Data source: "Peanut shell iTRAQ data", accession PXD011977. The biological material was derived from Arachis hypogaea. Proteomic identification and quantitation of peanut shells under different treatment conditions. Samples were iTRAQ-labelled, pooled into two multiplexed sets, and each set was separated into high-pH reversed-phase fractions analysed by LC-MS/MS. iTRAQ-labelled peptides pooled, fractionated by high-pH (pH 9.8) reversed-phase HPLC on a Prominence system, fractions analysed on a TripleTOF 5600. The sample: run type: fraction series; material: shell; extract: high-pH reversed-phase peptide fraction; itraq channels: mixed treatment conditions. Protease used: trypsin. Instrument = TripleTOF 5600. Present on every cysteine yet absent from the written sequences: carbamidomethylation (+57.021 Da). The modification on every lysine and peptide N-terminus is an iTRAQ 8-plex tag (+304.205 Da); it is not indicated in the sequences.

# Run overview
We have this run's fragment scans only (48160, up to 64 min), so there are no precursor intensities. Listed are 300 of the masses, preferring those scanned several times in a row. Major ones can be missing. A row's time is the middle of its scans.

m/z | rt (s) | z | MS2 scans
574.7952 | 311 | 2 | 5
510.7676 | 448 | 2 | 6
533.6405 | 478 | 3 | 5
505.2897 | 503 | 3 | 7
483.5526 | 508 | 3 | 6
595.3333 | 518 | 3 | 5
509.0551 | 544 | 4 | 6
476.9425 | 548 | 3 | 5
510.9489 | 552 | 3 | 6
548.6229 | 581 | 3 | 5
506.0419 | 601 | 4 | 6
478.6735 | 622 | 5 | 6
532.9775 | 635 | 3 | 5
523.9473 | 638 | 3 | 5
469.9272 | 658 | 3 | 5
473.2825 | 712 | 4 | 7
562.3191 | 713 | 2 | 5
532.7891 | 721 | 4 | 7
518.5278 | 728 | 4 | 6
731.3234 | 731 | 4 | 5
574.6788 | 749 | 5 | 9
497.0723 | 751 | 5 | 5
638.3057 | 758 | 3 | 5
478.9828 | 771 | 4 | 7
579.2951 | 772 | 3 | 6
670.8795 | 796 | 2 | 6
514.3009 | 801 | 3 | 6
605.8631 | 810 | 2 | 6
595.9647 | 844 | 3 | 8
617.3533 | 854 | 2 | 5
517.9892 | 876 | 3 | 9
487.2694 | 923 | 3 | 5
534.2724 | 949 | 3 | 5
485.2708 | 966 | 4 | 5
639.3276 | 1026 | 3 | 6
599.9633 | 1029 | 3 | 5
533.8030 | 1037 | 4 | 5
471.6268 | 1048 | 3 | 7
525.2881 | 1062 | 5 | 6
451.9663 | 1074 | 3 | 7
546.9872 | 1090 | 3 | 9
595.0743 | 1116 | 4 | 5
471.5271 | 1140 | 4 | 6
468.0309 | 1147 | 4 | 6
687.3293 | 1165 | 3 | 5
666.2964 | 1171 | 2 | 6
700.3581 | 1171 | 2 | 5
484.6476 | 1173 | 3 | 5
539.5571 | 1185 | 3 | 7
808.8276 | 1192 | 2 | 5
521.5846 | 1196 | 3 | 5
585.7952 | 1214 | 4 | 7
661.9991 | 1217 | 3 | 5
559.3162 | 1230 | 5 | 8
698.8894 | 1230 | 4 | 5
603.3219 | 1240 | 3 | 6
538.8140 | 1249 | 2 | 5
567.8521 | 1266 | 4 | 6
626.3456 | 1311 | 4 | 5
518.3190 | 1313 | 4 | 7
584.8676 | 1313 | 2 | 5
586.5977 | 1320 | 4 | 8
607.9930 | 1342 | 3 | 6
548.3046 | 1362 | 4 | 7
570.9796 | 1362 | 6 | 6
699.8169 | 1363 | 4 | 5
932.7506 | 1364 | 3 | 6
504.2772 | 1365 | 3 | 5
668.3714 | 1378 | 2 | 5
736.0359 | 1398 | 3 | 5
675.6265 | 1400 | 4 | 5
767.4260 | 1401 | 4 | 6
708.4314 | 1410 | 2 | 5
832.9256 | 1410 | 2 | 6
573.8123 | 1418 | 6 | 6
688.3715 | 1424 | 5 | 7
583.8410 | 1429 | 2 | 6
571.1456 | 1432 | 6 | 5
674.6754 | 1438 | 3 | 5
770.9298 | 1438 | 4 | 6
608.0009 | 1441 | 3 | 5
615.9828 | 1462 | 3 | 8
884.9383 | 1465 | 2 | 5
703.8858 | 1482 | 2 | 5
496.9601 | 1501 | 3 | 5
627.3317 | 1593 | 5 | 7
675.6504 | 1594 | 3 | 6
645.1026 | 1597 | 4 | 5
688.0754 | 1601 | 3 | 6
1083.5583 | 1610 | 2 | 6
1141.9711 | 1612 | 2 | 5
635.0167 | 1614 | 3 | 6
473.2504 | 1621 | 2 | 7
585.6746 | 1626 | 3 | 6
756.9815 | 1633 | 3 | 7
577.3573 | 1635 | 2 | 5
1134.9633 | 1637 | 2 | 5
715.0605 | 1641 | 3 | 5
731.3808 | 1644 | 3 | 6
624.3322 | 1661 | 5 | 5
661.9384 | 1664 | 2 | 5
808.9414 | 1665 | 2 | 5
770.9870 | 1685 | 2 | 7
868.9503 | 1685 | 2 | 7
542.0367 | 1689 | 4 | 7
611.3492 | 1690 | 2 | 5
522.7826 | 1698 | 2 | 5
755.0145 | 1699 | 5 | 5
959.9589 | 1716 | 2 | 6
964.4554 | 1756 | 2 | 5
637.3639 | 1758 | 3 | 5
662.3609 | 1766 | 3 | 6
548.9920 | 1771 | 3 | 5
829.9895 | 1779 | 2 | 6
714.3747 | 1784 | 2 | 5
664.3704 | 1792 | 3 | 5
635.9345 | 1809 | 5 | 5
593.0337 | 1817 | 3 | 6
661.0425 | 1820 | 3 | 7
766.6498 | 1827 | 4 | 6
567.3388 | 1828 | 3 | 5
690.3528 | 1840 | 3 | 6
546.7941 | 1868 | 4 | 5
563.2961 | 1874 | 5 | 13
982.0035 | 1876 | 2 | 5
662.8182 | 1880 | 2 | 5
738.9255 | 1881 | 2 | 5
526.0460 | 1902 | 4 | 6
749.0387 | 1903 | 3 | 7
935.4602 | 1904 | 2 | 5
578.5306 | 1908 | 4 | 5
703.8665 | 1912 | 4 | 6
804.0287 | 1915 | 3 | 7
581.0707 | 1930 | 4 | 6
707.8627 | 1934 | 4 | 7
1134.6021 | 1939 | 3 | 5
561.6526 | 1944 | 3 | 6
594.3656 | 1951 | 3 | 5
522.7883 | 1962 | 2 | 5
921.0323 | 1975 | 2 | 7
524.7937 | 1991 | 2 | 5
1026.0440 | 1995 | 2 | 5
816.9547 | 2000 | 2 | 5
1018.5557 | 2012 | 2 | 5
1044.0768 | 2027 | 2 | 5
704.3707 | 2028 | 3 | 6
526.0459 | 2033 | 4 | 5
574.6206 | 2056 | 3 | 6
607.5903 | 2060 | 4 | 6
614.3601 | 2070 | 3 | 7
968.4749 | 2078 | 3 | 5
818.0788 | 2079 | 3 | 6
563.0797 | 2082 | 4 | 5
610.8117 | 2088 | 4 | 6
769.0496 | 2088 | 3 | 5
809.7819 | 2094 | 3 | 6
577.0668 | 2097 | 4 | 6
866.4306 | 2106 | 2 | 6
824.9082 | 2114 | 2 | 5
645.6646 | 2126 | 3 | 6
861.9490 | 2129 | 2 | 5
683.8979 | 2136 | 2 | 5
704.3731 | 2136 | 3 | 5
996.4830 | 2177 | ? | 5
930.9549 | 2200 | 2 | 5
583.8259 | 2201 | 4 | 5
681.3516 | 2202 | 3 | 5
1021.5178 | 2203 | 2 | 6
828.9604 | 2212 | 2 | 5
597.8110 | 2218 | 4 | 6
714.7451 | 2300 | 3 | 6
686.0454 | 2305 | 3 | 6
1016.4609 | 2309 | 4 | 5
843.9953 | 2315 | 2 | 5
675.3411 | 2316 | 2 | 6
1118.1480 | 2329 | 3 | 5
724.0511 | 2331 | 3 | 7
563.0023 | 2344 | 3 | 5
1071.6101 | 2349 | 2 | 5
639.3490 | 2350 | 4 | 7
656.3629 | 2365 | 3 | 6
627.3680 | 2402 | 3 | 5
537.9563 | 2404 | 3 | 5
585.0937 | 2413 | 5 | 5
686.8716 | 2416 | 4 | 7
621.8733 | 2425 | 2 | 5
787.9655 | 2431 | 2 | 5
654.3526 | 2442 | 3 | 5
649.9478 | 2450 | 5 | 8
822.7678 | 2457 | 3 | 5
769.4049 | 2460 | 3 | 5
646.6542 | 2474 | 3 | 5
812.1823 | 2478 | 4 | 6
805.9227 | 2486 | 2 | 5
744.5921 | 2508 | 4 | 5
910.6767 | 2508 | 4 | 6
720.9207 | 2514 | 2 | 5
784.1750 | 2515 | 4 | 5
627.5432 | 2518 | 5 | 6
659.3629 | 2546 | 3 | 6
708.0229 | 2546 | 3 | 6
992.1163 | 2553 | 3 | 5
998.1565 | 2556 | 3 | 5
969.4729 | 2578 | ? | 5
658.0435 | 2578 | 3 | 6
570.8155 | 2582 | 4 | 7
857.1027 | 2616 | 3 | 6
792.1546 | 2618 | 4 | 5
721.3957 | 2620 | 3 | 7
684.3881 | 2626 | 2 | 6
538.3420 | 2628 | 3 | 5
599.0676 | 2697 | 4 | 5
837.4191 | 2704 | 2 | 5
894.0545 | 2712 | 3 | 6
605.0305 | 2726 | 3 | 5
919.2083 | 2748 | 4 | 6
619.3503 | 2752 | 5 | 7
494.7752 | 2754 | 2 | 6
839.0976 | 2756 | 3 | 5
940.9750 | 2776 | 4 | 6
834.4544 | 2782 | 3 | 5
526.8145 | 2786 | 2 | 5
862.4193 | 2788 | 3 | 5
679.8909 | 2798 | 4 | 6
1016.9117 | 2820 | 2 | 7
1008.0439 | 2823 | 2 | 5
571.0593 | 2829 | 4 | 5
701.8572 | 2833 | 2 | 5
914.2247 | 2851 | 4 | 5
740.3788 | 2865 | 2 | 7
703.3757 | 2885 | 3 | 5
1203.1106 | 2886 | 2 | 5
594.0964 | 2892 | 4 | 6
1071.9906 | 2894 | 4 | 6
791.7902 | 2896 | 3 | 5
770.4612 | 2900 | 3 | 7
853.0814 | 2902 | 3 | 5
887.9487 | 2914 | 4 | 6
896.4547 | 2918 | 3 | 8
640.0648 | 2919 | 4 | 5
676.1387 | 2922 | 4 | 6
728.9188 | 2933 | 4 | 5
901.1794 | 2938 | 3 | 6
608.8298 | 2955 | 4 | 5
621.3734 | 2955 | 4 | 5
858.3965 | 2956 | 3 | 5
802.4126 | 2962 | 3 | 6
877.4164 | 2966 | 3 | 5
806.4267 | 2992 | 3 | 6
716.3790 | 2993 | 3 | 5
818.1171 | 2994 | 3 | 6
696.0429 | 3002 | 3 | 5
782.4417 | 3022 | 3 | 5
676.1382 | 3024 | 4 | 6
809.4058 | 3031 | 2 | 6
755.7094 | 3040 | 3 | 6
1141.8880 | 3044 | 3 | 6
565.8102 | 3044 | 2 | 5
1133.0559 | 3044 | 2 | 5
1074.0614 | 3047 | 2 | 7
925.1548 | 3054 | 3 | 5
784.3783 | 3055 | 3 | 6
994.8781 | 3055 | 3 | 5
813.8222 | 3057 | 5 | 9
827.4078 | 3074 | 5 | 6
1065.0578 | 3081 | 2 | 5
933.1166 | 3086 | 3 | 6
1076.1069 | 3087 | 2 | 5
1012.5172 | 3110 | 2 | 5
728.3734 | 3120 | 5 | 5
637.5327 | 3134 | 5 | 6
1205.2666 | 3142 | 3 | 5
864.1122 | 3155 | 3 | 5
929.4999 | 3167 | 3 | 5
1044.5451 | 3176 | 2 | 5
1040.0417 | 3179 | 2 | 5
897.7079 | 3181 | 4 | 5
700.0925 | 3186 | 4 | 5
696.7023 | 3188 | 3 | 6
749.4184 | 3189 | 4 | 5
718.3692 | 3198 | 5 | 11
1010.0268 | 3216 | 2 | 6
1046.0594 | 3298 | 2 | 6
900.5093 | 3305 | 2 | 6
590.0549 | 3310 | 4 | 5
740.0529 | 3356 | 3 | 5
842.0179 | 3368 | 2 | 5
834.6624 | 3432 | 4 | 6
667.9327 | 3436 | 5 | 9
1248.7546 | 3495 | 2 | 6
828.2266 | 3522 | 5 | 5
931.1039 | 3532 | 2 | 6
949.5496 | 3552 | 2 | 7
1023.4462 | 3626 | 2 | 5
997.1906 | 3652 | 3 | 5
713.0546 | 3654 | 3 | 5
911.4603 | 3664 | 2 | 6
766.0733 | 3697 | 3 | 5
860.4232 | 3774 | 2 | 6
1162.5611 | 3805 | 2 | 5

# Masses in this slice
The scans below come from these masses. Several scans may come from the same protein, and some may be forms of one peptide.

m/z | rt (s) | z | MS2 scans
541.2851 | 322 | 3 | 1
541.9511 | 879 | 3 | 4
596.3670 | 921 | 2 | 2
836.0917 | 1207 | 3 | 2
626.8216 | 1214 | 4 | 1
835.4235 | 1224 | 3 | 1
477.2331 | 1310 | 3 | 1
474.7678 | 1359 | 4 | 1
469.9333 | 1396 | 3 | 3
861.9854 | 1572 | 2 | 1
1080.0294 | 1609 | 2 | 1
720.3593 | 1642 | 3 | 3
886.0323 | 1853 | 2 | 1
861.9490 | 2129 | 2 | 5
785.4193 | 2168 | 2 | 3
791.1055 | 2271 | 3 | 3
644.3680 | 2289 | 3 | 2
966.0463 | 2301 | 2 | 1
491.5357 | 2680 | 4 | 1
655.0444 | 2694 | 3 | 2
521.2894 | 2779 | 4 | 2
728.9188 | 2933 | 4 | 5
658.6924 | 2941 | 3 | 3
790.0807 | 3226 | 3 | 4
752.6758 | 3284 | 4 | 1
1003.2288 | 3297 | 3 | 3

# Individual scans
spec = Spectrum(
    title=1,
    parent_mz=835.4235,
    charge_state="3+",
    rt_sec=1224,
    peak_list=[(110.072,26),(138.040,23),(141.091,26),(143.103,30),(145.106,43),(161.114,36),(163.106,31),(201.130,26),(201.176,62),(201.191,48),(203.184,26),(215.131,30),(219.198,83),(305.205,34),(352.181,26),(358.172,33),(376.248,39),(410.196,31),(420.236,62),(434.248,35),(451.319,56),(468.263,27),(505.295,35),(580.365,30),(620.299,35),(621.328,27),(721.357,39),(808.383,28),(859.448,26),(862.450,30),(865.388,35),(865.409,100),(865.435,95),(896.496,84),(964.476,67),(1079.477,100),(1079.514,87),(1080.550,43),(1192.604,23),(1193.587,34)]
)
Sequences that fit: {"AEDTSGVDLESSLSTQEK": "99%"}
Source protein: Protein TIC 214 (ycf1, A0A1C7D2B7)
Interpreted peaks:
376.25	b1
451.32	y1
505.30	b2
580.37	y2
721.36	b4
865.41	b6
896.50	y5
964.48	b7
1079.51	b8
1192.60	b9

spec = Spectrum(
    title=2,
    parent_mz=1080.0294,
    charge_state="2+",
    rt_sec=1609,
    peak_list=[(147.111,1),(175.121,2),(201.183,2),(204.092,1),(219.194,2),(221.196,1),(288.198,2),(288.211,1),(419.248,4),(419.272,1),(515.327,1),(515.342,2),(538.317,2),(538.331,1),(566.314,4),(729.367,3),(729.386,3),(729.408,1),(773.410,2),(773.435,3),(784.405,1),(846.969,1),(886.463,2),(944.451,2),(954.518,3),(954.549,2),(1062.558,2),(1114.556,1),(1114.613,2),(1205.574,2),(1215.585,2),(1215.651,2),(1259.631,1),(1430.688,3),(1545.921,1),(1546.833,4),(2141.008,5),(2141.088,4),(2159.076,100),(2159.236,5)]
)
Sequences that fit: {"NFYSQTCPNVEQLVR": "90%"}
Source protein: Peroxidase (Ahy_A01g001543, A0A445ENL7)
Interpreted peaks:
175.12	y1
419.25	b1
515.33	y4
538.33	a2
566.31	b2
729.39	b3
954.55	y8
1114.56	y9
1205.57	b7
1215.59	y10
1430.69	y12
2159.08	precursor

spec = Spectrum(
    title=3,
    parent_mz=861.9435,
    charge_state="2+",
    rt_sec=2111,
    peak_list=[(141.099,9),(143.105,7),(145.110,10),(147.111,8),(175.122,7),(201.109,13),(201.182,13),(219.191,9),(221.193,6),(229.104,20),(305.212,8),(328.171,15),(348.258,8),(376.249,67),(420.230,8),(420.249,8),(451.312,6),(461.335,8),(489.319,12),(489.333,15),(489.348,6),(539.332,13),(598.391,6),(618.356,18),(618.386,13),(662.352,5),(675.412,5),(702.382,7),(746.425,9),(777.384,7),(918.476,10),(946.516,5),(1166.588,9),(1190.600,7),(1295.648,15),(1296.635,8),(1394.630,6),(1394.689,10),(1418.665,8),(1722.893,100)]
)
Sequences that fit: {"DIEDVTEEIVTR": "90%"}
Source protein: Terpene cyclase/mutase family member (Ahy_A10g049875, A0A445B827)
Interpreted peaks:
175.12	y1
305.21	intact tag
777.38	b4
946.52	y8
1190.60	y10

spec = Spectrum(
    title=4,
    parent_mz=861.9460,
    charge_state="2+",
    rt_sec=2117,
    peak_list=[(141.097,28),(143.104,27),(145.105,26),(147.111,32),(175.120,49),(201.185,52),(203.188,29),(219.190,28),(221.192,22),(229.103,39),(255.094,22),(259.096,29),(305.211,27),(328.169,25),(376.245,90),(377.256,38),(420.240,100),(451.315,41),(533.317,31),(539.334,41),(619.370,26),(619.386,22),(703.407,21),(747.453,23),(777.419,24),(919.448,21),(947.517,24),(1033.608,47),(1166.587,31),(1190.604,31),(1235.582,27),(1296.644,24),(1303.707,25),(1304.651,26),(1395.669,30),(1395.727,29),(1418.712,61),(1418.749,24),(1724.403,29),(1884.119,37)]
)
Sequences that fit: {"DIEDVTEEIVTR": "90%"}
Source protein: Terpene cyclase/mutase family member (Ahy_A10g049875, A0A445B827)
Interpreted peaks:
175.12	y1
305.21	intact tag
420.24	b1
533.32	b2
1190.60	y10
1235.58	b8

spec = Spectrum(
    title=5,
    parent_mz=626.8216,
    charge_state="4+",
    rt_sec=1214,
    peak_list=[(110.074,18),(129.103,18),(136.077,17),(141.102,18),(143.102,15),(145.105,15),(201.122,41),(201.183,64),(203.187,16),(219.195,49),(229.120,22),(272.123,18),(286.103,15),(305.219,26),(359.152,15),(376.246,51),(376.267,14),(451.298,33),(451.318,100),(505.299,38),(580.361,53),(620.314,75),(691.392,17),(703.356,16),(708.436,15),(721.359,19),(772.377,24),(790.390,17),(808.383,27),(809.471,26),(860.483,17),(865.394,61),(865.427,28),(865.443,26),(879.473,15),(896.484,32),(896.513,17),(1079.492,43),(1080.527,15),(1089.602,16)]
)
The same neutral mass as scan 1, at another charge and at about the same time. Recurring here: that scan's b1, b2, b4, b6, y1, y2 and y5.
Sequences that fit: {"AEDTSGVDLESSLSTQEK": "99%"}
Source protein: Protein TIC 214 (ycf1, A0A1C7D2B7)
Interpreted peaks:
201.12	internal SL
229.12	internal DL
272.12	internal GVD
376.25	b1
451.32	y1
505.30	b2
580.36	y2
620.31	b3
691.39	y3-17
703.36	b4-18
721.36	b4
790.39	b5-18
808.38	b5
809.47	y4
865.43	b6
879.47	y5-17
896.51	y5

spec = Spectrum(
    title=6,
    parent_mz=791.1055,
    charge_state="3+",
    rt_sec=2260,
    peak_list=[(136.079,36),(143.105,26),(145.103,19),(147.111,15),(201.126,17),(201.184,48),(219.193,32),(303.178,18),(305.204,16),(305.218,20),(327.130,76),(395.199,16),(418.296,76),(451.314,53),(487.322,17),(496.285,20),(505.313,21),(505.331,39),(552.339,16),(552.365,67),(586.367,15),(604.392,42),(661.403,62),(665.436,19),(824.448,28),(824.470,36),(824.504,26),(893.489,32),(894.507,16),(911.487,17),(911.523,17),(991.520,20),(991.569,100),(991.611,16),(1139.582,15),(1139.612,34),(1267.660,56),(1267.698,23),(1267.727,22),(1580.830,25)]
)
Sequences that fit: {"LSVGYSLDQIPNDITK": "99%"}
Source protein: Carbamoyl phosphate synthase arginine-specific large chain, chloroplastic (Ahy_B08g094124, A0A444Y823)
Interpreted peaks:
136.08	Y immonium
327.13	internal PND
418.30	b1
451.31	y1
487.32	b2-18
496.29	y6^2
505.33	b2
552.37	y2
604.39	b3
661.40	b4
665.44	y3
824.47	b5
893.49	b6-18
894.51	y5
911.52	b6
991.57	y6
1139.61	b8
1267.70	b9

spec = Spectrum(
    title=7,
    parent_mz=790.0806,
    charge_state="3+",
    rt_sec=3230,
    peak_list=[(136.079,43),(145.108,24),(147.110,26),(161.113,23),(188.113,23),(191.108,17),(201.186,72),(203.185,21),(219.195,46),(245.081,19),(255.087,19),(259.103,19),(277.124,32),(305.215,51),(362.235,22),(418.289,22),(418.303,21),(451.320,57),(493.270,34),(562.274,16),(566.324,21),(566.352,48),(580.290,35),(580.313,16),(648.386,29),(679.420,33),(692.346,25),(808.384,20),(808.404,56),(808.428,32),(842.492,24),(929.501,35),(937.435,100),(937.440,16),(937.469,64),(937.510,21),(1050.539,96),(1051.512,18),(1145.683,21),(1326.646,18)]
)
Sequences that fit: {"GMSIDEIFELSYIDK": "99%"}
Source protein: Carbamoyl phosphate synthase arginine-specific large chain, chloroplastic (Ahy_B08g094124, A0A444Y823)
Interpreted peaks:
305.22	intact tag
362.24	b1
451.32	y1
493.27	b2
566.35	y2
580.31	b3
679.42	y3
808.43	b5
842.49	y4
929.50	y13-18^2
937.47	b6
1050.54	b7
1326.65	b9

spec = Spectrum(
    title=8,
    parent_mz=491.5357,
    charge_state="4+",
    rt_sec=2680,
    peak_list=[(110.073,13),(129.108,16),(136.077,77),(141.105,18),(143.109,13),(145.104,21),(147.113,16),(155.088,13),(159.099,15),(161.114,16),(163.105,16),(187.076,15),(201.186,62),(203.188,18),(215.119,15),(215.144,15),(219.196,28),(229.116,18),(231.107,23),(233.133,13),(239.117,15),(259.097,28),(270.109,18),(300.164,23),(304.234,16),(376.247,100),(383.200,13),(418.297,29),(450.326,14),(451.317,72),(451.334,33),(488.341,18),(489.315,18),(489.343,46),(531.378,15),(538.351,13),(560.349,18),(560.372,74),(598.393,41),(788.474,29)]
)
Sequences that fit: {"AIAIDATEYIFK": "99%"}
Source protein: Coatomer subunit alpha (Ahy_A08g040049, A0A445BY27)
Interpreted peaks:
136.08	Y immonium
376.25	b1
451.32	y1
489.34	b2
560.37	b3
598.39	y2
788.47	b5

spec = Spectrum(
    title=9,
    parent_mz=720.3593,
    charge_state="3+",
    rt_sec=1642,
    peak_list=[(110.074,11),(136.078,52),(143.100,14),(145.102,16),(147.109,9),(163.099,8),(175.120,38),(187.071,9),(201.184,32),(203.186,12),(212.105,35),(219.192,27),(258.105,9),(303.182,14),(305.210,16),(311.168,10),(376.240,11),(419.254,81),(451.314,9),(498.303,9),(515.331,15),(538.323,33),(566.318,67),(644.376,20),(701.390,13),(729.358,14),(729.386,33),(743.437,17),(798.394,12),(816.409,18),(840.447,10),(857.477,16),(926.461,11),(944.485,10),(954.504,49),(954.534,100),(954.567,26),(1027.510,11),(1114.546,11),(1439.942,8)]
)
The same neutral mass as scan 2, at another charge. Recurring here: scan 2's b1, b2, b3, y1, y4, y8 and y9.
Sequences that fit: {"NFYSQTCPNVEQLVR": "99%"}
Source protein: Peroxidase (Ahy_A01g001543, A0A445ENL7)
Interpreted peaks:
136.08	Y immonium
175.12	y1
258.11	internal EQ
305.21	intact tag
311.17	internal PNV
419.25	b1
498.30	y4-17
515.33	y4
538.32	a2
566.32	b2
644.38	y5
701.39	a3
729.39	b3
743.44	y6
798.39	b4-18
816.41	b4
840.45	y7-17
857.48	y7
926.46	b5-18
944.49	b5
954.53	y8
1027.51	b6-18
1114.55	y9

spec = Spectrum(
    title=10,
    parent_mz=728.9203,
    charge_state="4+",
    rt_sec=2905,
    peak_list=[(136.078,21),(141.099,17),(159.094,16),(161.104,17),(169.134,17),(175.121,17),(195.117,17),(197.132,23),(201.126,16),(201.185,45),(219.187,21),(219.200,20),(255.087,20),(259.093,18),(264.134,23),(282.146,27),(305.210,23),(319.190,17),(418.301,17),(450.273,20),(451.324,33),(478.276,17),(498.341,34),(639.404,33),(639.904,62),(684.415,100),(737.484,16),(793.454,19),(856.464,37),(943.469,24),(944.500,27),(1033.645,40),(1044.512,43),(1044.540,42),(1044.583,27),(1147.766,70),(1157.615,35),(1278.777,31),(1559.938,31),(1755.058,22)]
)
Sequences that fit: {"KPSLLMPPSPVITSGDWPLLR": "90%"}
Source protein: Coatomer subunit alpha (Ahy_A08g040049, A0A445BY27)
Interpreted peaks:
159.09	W immonium
175.12	y1
264.13	internal PPS-18
282.15	internal PPS
305.21	intact tag
498.34	y4
639.90	b6^2
684.42	y5
856.46	y7
1044.54	y9
1147.77	b5
1157.62	y10
1559.94	b9

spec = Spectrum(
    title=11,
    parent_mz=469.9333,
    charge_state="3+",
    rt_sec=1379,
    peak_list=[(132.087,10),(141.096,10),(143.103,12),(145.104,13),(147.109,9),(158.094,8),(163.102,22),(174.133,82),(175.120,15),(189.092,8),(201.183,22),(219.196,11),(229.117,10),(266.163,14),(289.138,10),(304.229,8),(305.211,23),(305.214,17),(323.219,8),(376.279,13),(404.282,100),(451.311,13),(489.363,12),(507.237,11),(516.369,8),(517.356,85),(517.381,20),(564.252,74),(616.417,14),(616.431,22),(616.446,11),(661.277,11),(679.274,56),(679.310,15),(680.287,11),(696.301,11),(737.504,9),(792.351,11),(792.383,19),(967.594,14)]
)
Sequences that fit: {"VLVIDGGGSMR": "99%"}
Source protein: 4-hydroxy-4-methyl-2-oxoglutarate aldolase (Ahy_A10g050953, A0A445BAZ4)
Interpreted peaks:
158.09	y1-17
175.12	y1
229.12	internal ID
289.14	y2-17
305.21	intact tag
376.28	a1
404.28	b1
489.36	a2
507.24	y5
517.36	b2
564.25	y6
616.43	b3
661.28	y7-18
679.27	y7
792.35	y8

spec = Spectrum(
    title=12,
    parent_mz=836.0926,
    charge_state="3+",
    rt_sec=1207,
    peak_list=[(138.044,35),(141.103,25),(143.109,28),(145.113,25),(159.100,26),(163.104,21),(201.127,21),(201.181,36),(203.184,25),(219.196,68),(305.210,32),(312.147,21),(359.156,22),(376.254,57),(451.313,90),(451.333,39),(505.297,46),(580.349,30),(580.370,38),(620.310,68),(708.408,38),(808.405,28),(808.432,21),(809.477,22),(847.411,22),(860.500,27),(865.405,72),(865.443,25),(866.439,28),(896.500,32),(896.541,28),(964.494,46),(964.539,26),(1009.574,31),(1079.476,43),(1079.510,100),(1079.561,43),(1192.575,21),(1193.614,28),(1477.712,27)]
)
Sequences that fit: {"AEDTSGVDLESSLSTQEK via the M+2 peak": "99%"}
Source protein: Protein TIC 214 (ycf1, A0A1C7D2B7)
Interpreted peaks:
359.16	internal TQE
376.25	b1
451.31	y1
505.30	b2
580.37	y2
620.31	b3
708.41	y3
808.41	b5
809.48	y4
847.41	b6-18
865.41	b6
896.50	y5
964.49	b7
1009.57	y6
1079.51	b8
1477.71	b12-18

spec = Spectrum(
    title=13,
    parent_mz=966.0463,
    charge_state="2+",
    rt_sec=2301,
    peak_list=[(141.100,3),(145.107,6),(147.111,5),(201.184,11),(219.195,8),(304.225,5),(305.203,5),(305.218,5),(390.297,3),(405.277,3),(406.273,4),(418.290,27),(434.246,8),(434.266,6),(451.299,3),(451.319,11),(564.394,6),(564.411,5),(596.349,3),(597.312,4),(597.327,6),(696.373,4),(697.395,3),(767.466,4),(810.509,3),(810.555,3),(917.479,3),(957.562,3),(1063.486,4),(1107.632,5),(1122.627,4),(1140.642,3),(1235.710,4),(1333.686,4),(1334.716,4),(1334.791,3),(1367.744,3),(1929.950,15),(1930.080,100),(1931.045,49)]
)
Sequences that fit: {"EYVLGLQMELK": "90%"}
Source protein: Coatomer subunit alpha (Ahy_A08g040049, A0A445BY27)
Interpreted peaks:
434.25	b1
451.32	y1
564.39	y2
597.31	b2
696.37	b3
957.56	precursor-17^2
1107.63	b7
1122.63	y7
1235.71	y8
1334.79	y9
1367.74	b9

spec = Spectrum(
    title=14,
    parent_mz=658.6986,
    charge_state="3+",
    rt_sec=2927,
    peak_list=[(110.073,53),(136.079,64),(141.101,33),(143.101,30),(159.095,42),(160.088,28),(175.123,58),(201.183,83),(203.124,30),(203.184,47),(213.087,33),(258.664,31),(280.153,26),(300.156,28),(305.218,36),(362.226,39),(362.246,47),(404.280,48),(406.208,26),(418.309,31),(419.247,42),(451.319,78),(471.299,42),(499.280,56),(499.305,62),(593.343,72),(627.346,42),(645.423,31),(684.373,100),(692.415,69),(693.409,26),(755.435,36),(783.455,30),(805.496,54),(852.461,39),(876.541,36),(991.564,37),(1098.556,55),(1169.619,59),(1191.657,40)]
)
Sequences that fit: {"GHQGVSLDALVGIFTR": "99%"}
Source protein: Mce/MlaD domain-containing protein (Ahy_A07g031539, A0A445C4C4)
Interpreted peaks:
110.07	H immonium
300.16	internal LDA
406.21	y3-17
471.30	a2
593.34	y5
627.35	b3
684.37	b4
692.42	y6
783.46	b5
805.50	y7
852.46	b6-18
876.54	y8
991.56	y9
1169.62	b9
1191.66	y11

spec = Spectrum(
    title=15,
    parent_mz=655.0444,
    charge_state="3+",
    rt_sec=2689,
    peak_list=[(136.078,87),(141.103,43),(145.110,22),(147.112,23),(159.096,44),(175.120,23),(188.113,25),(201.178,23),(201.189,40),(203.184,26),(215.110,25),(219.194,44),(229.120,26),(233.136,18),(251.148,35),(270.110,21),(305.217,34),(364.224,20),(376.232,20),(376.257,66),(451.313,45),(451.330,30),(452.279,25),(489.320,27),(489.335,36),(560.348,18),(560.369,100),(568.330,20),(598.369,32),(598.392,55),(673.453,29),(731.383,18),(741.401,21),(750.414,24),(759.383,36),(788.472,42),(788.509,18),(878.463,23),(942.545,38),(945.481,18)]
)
Same neutral mass as scan 8, in a different charge state and at about the same time. Shared peaks include that scan's b1, b2, b3, b5, y1 and y2.
Sequences that fit: {"AIAIDATEYIFK": "99%"}
Source protein: Coatomer subunit alpha (Ahy_A08g040049, A0A445BY27)
Interpreted peaks:
136.08	Y immonium
376.26	b1
451.31	y1
489.34	b2
560.37	b3
598.39	y2
673.45	b4
788.47	b5
942.55	b7-18

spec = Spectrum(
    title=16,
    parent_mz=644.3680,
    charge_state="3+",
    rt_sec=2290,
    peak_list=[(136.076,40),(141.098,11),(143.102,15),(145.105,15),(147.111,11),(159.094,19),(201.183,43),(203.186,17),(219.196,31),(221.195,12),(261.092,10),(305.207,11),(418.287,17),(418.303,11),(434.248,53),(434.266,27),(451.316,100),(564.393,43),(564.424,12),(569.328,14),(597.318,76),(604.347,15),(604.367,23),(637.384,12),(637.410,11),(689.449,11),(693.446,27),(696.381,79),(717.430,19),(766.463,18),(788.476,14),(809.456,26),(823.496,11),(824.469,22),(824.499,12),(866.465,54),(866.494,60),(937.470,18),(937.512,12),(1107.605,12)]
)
The same neutral mass as scan 13, at another charge and at about the same time. Shared peaks include scan 13's b1, b2, b3, y1 and y2.
Sequences that fit: {"EYVLGLQMELK": "99%"}
Source protein: Coatomer subunit alpha (Ahy_A08g040049, A0A445BY27)
Interpreted peaks:
136.08	Y immonium
434.25	b1
451.32	y1
564.39	y2
569.33	a2
597.32	b2
693.45	y3
696.38	b3
809.46	b4
824.50	y4
866.49	b5

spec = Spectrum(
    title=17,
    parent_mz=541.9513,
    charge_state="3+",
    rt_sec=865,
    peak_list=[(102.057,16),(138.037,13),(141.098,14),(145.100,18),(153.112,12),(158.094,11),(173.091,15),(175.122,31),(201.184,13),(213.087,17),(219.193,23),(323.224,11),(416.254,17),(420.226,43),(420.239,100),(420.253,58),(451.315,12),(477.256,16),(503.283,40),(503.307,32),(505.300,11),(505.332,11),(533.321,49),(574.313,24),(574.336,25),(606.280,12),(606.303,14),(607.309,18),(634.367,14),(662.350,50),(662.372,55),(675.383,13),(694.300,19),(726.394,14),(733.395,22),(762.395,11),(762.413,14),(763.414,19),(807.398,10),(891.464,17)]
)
Sequences that fit: {"DIEAESTASGLAR": "99%"}
Source protein: Protein TIC 214 (ycf1, A0A1C7D2B7)
Interpreted peaks:
102.06	E immonium
158.09	y1-17
173.09	internal TA
175.12	y1
416.25	y4
420.24	b1
505.33	a2
533.32	b2
574.34	y6
634.37	a3
662.37	b3
675.38	y7
733.40	b4
762.41	y8
891.46	y9

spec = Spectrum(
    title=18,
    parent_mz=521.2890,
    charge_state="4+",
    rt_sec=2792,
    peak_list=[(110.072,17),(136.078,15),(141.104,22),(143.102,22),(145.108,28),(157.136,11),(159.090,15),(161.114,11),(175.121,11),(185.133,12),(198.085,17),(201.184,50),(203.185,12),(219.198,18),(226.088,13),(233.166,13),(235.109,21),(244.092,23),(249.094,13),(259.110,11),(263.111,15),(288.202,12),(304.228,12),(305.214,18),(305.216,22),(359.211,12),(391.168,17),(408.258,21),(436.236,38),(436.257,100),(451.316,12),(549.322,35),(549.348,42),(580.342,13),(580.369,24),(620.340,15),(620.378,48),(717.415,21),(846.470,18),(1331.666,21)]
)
Sequences that fit: {"MIALQDFIEHKE": "90%"}
Source protein: Carbamoyl phosphate synthase arginine-specific large chain, chloroplastic (Ahy_B08g094124, A0A444Y823)
Interpreted peaks:
110.07	H immonium
305.21	intact tag
359.21	y3^2
408.26	a1
436.26	b1
549.35	b2
580.37	y2
620.38	b3
717.42	y3
846.47	y4
1331.67	y8-18

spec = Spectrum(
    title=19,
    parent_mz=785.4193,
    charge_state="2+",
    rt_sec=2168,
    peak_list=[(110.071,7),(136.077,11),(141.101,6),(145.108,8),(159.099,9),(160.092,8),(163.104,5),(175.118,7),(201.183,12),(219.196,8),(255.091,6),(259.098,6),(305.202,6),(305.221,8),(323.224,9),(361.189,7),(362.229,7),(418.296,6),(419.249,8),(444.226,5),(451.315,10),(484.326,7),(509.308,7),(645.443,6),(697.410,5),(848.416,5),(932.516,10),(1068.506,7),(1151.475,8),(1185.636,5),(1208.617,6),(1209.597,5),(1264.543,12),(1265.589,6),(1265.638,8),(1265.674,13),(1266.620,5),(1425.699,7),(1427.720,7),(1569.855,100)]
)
Sequences that fit: {"GFEATFEVLPR": "90%"}
Source protein: Transcriptional regulator SLK2 (Ahy_B05g074067, A0A444YXV6)
Interpreted peaks:
175.12	y1
362.23	b1
484.33	y4
509.31	b2
932.52	y8
1208.62	y10
1569.86	precursor

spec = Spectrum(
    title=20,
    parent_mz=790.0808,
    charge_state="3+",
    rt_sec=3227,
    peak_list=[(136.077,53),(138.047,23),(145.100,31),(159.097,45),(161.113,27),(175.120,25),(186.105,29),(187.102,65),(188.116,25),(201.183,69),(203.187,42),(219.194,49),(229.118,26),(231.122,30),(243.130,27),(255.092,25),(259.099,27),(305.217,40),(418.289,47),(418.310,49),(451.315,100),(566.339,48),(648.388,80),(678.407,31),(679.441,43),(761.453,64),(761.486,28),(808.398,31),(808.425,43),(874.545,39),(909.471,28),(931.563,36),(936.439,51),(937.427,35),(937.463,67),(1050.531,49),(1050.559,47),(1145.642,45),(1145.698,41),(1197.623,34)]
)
Same precursor as scan 7 and at about the same time. Recurring here: that scan's b5, b6, b7, y1 and y2.
Sequences that fit: {"GMSIDEIFELSYIDK": "99%"}
Source protein: Carbamoyl phosphate synthase arginine-specific large chain, chloroplastic (Ahy_B08g094124, A0A444Y823)
Interpreted peaks:
136.08	Y immonium
451.32	y1
566.34	y2
679.44	y3
808.43	b5
909.47	a6
937.46	b6
1050.53	b7
1197.62	b8

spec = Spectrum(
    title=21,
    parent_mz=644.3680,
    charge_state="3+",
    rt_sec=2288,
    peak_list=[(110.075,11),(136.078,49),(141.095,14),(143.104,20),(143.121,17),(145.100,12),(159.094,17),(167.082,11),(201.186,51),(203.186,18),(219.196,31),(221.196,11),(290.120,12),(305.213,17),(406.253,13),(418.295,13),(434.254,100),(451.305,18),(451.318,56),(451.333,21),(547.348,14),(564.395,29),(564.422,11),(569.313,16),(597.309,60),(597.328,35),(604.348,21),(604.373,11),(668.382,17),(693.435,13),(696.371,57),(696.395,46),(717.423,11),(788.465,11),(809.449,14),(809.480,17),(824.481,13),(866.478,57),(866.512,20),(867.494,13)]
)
The same precursor as scan 16 and at about the same time. The peaks in common include that scan's b1, b2, b3, b5, y1, y2, y3 and y4.
Sequences that fit: {"EYVLGLQMELK": "99%"}
Source protein: Coatomer subunit alpha (Ahy_A08g040049, A0A445BY27)
Interpreted peaks:
136.08	Y immonium
305.21	intact tag
406.25	a1
434.25	b1
451.32	y1
564.40	y2
569.31	a2
597.33	b2
668.38	a3
693.44	y3
696.40	b3
809.48	b4
824.48	y4
866.48	b5

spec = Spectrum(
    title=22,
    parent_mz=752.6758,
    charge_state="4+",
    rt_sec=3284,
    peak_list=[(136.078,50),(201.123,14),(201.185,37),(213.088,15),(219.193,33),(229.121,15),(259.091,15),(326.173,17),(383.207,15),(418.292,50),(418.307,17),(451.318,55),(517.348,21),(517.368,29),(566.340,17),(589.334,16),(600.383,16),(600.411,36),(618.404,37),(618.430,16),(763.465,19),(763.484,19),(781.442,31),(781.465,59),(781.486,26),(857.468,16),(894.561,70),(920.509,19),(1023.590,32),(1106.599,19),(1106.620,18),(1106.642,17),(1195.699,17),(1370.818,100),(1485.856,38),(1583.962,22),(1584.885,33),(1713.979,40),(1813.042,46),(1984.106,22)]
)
Sequences that fit: {"LVTYLETAVEVDPERPVLIDK": "99%"}
Source protein: a variant or close relative of Carbamoyl phosphate synthase arginine-specific large chain, chloroplastic (Ahy_B08g094124, A0A444Y823)
Interpreted peaks:
136.08	Y immonium
201.12	internal VT
213.09	internal DP
418.29	b1
451.32	y1
517.37	b2
566.34	y2
600.41	b3-18
618.40	b3
763.47	b4-18
781.49	b4
894.56	b5
1023.59	b6
1106.64	b7-18
1195.70	b8
1370.82	y9
1485.86	y10
1713.98	y12
1813.04	y13

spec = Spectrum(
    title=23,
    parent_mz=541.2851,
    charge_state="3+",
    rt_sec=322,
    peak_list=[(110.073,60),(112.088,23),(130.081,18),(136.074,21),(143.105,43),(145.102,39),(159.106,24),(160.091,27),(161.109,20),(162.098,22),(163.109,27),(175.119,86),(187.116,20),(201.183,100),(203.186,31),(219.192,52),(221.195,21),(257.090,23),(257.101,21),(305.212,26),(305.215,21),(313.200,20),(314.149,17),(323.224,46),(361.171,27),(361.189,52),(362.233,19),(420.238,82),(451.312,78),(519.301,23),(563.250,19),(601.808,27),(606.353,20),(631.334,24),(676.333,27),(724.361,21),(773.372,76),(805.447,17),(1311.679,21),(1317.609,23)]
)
Sequences that fit: {"DVSSRPLSDADR": "99%"}
Source protein: Protein argonaute (Ahy_B05g075715, A0A444Z1W0)
Interpreted peaks:
112.09	R-17 immonium
175.12	y1
305.21	intact tag
361.19	y3
420.24	b1
519.30	b2
563.25	y5
601.81	y11^2
631.33	b9^2
676.33	y6
724.36	b11^2
773.37	y7

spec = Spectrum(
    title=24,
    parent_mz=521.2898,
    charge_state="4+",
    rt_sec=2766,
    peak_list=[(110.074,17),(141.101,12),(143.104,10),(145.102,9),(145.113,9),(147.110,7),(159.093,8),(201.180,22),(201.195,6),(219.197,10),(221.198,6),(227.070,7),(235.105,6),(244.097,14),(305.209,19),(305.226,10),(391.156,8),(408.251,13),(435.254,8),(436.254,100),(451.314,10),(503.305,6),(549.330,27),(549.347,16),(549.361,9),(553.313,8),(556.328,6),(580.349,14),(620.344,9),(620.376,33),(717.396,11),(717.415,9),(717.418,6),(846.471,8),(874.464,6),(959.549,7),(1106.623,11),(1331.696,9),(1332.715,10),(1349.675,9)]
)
The same precursor as scan 18 and at about the same time. The peaks in common include scan 18's b1, b3, y3 and y4.
Sequences that fit: {"MIALQDFIEHKE": "99%"}
Source protein: Carbamoyl phosphate synthase arginine-specific large chain, chloroplastic (Ahy_B08g094124, A0A444Y823)
Interpreted peaks:
110.07	H immonium
408.25	a1
436.25	b1
549.33	b2
620.38	b3
717.42	y3
846.47	y4
959.55	y5
1106.62	y6
1331.70	y8-18
1349.68	y8

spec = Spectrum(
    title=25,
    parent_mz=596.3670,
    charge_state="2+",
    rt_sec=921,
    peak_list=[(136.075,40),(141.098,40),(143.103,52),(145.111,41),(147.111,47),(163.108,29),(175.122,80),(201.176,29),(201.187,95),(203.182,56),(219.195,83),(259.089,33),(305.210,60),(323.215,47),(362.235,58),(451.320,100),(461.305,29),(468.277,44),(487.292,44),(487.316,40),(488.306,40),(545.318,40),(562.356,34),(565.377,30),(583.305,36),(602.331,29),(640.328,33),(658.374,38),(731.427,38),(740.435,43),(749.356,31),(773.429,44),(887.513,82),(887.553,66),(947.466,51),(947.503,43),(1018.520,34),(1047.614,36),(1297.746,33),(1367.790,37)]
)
Sequences that fit: {"GVTVGSVIR": "90%"}
Source protein: Mce/MlaD domain-containing protein (Ahy_A07g031539, A0A445C4C4)
Interpreted peaks:
175.12	y1
362.24	b1
461.31	b2
562.36	b3
731.43	y7

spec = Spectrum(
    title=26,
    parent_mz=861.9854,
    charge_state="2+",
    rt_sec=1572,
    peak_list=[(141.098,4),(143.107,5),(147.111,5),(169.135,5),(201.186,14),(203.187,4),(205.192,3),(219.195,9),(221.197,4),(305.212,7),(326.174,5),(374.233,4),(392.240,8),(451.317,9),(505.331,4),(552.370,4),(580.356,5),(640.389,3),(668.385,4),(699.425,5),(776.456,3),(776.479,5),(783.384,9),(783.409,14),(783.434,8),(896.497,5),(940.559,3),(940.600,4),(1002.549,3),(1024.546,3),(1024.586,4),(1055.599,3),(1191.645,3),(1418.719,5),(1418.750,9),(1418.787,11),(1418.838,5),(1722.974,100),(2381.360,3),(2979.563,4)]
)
Sequences that fit: {"SLYDIQFTK": "65%", "SLYDLQFTK": "35%"}
These differ only by I and L, which have the same mass.
Source protein: Carbamoyl phosphate synthase arginine-specific large chain, chloroplastic (Ahy_B08g094124, A0A444Y823)
Interpreted peaks (best match):
305.21	intact tag
392.24	b1
451.32	y1
505.33	b2
552.37	y2
640.39	a3
668.39	b3
699.43	y3
783.41	b4
896.50	b5
940.56	y5
1024.55	b6
1055.60	y6
1722.97	precursor

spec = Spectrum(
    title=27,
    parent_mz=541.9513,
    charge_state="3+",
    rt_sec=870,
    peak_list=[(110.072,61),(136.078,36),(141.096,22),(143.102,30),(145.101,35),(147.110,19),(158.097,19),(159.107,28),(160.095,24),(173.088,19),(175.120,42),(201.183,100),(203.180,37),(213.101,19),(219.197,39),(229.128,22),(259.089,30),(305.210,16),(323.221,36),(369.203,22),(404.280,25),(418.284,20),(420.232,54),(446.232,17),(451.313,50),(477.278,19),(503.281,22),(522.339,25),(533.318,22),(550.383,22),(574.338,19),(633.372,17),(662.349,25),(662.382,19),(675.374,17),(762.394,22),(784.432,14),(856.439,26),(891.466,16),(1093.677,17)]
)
Same precursor as scan 17 and at about the same time. The peaks in common include that scan's b1, b2, y1, y6, y7 and y9.
Sequences that fit: {"DIEAESTASGLAR": "95%"}
Source protein: Protein TIC 214 (ycf1, A0A1C7D2B7)
Interpreted peaks:
175.12	y1
229.13	y2-17
420.23	b1
446.23	y9^2
533.32	b2
574.34	y6
675.37	y7
891.47	y9

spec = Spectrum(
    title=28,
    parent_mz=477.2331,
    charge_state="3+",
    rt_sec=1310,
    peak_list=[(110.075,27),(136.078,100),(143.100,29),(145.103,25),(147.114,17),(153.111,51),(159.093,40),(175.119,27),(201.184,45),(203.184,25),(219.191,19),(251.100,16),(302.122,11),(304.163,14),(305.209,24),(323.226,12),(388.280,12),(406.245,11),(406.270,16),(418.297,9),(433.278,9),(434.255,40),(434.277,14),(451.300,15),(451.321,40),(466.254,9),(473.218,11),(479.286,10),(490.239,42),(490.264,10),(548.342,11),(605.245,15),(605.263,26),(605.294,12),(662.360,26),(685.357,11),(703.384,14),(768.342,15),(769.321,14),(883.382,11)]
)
Sequences that fit: {"ELDYDWER": "99%"}
Source protein: Carbamoyl phosphate synthase arginine-specific large chain, chloroplastic (Ahy_B08g094124, A0A444Y823)
Interpreted peaks:
136.08	Y immonium
159.09	W immonium
175.12	y1
304.16	y2
434.26	b1
473.22	y3-17
490.24	y3
605.26	y4
662.36	b3
768.34	y5

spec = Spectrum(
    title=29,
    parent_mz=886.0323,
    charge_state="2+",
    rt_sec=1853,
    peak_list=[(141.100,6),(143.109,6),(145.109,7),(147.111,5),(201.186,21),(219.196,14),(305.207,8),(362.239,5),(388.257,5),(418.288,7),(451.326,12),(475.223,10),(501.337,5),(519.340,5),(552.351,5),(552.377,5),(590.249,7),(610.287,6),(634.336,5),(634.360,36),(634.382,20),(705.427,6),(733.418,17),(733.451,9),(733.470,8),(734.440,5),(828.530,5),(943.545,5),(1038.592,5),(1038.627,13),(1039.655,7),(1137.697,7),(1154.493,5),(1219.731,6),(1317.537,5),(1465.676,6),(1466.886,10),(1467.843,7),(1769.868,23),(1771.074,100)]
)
Sequences that fit: {"TLDVPIYITK": "99%"}
Source protein: Coatomer subunit alpha (Ahy_A08g040049, A0A445BY27)
Interpreted peaks:
451.33	y1
501.34	b2-18
519.34	b2
552.38	y2
634.38	b3
733.45	b4
828.53	y4
1219.73	b8

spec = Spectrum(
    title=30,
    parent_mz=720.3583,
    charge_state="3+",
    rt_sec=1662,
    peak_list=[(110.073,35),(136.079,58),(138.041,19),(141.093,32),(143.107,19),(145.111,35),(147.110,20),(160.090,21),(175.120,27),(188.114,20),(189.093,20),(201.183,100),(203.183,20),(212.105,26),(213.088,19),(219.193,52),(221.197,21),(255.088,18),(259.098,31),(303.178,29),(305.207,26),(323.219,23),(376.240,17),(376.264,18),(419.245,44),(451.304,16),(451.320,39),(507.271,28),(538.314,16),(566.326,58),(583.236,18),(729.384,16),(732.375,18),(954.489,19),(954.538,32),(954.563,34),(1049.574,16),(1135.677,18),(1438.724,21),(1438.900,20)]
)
Same precursor as scan 9 and at about the same time. Recurring here: that scan's b2, b3, y1 and y8.
Sequences that fit: {"NFYSQTCPNVEQLVR": "90%"}
Source protein: Peroxidase (Ahy_A01g001543, A0A445ENL7)
Interpreted peaks:
175.12	y1
566.33	b2
729.38	b3
954.54	y8

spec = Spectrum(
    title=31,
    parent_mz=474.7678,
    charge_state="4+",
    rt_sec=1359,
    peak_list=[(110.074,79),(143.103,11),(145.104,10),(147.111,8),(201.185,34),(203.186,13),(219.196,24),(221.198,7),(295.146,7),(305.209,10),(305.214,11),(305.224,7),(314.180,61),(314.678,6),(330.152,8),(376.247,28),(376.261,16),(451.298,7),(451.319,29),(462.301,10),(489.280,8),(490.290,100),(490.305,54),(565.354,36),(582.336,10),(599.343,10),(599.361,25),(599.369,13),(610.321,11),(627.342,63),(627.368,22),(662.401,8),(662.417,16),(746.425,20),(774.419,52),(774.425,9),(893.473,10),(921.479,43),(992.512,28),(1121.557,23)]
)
Sequences that fit: {"ANHFFAELPNK": "99%"}
Source protein: Protein argonaute (Ahy_B05g075715, A0A444Z1W0)
Interpreted peaks:
110.07	H immonium
305.21	intact tag
314.18	b3^2
376.25	b1
451.32	y1
462.30	a2
490.29	b2
565.35	y2
599.36	a3
610.32	b3-17
627.34	b3
662.42	y3
746.43	a4
774.42	b4
921.48	b5
992.51	b6
1121.56	b7

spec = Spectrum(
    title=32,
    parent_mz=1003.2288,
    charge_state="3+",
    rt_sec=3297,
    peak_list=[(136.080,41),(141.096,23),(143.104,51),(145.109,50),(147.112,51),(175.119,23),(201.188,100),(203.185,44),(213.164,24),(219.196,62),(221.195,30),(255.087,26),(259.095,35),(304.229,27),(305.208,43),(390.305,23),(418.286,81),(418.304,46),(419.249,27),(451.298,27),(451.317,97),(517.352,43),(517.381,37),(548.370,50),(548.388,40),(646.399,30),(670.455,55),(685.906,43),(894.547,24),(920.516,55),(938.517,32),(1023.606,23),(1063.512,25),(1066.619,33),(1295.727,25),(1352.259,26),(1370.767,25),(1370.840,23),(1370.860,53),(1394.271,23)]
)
Same neutral mass as scan 22, at another charge and at about the same time. The peaks in common include that scan's b5, b6, y1 and y9.
Sequences that fit: {"LVTYLETAVEVDPERPVLIDK": "90%"}
Source protein: a variant or close relative of Carbamoyl phosphate synthase arginine-specific large chain, chloroplastic (Ahy_B08g094124, A0A444Y823)
Interpreted peaks:
390.31	a1
418.30	b1
451.32	y1
685.91	y9^2
894.55	b5
1023.61	b6
1295.73	y20^2
1370.84	y9

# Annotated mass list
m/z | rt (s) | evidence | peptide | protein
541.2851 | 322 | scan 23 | DVSSRPLSDADR | Protein argonaute (A0A444Z1W0)
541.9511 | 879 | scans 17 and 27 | DIEAESTASGLAR | ycf1
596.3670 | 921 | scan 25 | GVTVGSVIR | Mce/MlaD domain-containing protein (A0A445C4C4)
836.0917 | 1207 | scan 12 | AEDTSGVDLESSLSTQEK via the M+2 peak | ycf1
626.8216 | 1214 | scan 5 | AEDTSGVDLESSLSTQEK | ycf1
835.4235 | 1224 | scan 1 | AEDTSGVDLESSLSTQEK | ycf1
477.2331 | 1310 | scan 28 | ELDYDWER | Carbamoyl phosphate synthase arginine-specific large chain, chloroplastic (A0A444Y823)
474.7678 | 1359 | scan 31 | ANHFFAELPNK | Protein argonaute (A0A444Z1W0)
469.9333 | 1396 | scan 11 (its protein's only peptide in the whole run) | VLVIDGGGSMR | 4-hydroxy-4-methyl-2-oxoglutarate aldolase (A0A445BAZ4) (rests on one peptide)
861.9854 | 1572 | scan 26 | SLYDIQFTK (I or L uncertain) | Carbamoyl phosphate synthase arginine-specific large chain, chloroplastic (A0A444Y823)
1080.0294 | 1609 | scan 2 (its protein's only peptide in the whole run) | NFYSQTCPNVEQLVR | Peroxidase (A0A445ENL7) (rests on one peptide)
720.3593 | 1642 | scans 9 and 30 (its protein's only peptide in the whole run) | NFYSQTCPNVEQLVR | Peroxidase (A0A445ENL7) (rests on one peptide)
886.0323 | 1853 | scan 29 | TLDVPIYITK | Coatomer subunit alpha (A0A445BY27)
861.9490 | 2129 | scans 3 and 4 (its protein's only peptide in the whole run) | DIEDVTEEIVTR | Terpene cyclase/mutase family member (A0A445B827) (rests on one peptide)
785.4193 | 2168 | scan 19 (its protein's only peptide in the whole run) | GFEATFEVLPR | Transcriptional regulator SLK2 (A0A444YXV6) (rests on one peptide)
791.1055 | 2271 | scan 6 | LSVGYSLDQIPNDITK | Carbamoyl phosphate synthase arginine-specific large chain, chloroplastic (A0A444Y823)
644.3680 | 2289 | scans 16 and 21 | EYVLGLQMELK | Coatomer subunit alpha (A0A445BY27)
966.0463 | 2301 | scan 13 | EYVLGLQMELK | Coatomer subunit alpha (A0A445BY27)
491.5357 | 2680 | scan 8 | AIAIDATEYIFK | Coatomer subunit alpha (A0A445BY27)
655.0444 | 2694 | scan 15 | AIAIDATEYIFK | Coatomer subunit alpha (A0A445BY27)
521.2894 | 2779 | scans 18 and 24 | MIALQDFIEHKE | Carbamoyl phosphate synthase arginine-specific large chain, chloroplastic (A0A444Y823)
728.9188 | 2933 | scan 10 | KPSLLMPPSPVITSGDWPLLR | Coatomer subunit alpha (A0A445BY27)
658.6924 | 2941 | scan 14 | GHQGVSLDALVGIFTR | Mce/MlaD domain-containing protein (A0A445C4C4)
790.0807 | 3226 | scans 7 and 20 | GMSIDEIFELSYIDK | Carbamoyl phosphate synthase arginine-specific large chain, chloroplastic (A0A444Y823)
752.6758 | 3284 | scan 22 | LVTYLETAVEVDPERPVLIDK | a variant or close relative of Carbamoyl phosphate synthase arginine-specific large chain, chloroplastic (A0A444Y823)
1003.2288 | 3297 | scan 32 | LVTYLETAVEVDPERPVLIDK | a variant or close relative of Carbamoyl phosphate synthase arginine-specific large chain, chloroplastic (A0A444Y823)

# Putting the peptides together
- Scans 1, 5, 12, 17 and 27: 2 peptides of Protein TIC 214 (ycf1, A0A1C7D2B7). These scans cover residues 1452-1482 of its 1757 residues.
- Scans 6, 7, 18, 20, 22, 24, 26, 28 and 32: 6 peptides of Carbamoyl phosphate synthase arginine-specific large chain, chloroplastic (Ahy_B08g094124, A0A444Y823) or of its close relatives.
- Scans 8, 10, 13, 15, 16, 21 and 29: 4 peptides of Coatomer subunit alpha (Ahy_A08g040049, A0A445BY27). These scans cover residues 566-575, 592-603, 793-813 and 1057-1067 of its 1219 residues.
- Scans 14 and 25: 2 peptides of Mce/MlaD domain-containing protein (Ahy_A07g031539, A0A445C4C4). These scans cover residues 162-170 and 245-260 of its 424 residues.
- Scans 23 and 31: 2 peptides of Protein argonaute (Ahy_B05g075715, A0A444Z1W0). These scans cover residues 205-215 and 409-420 of its 1056 residues.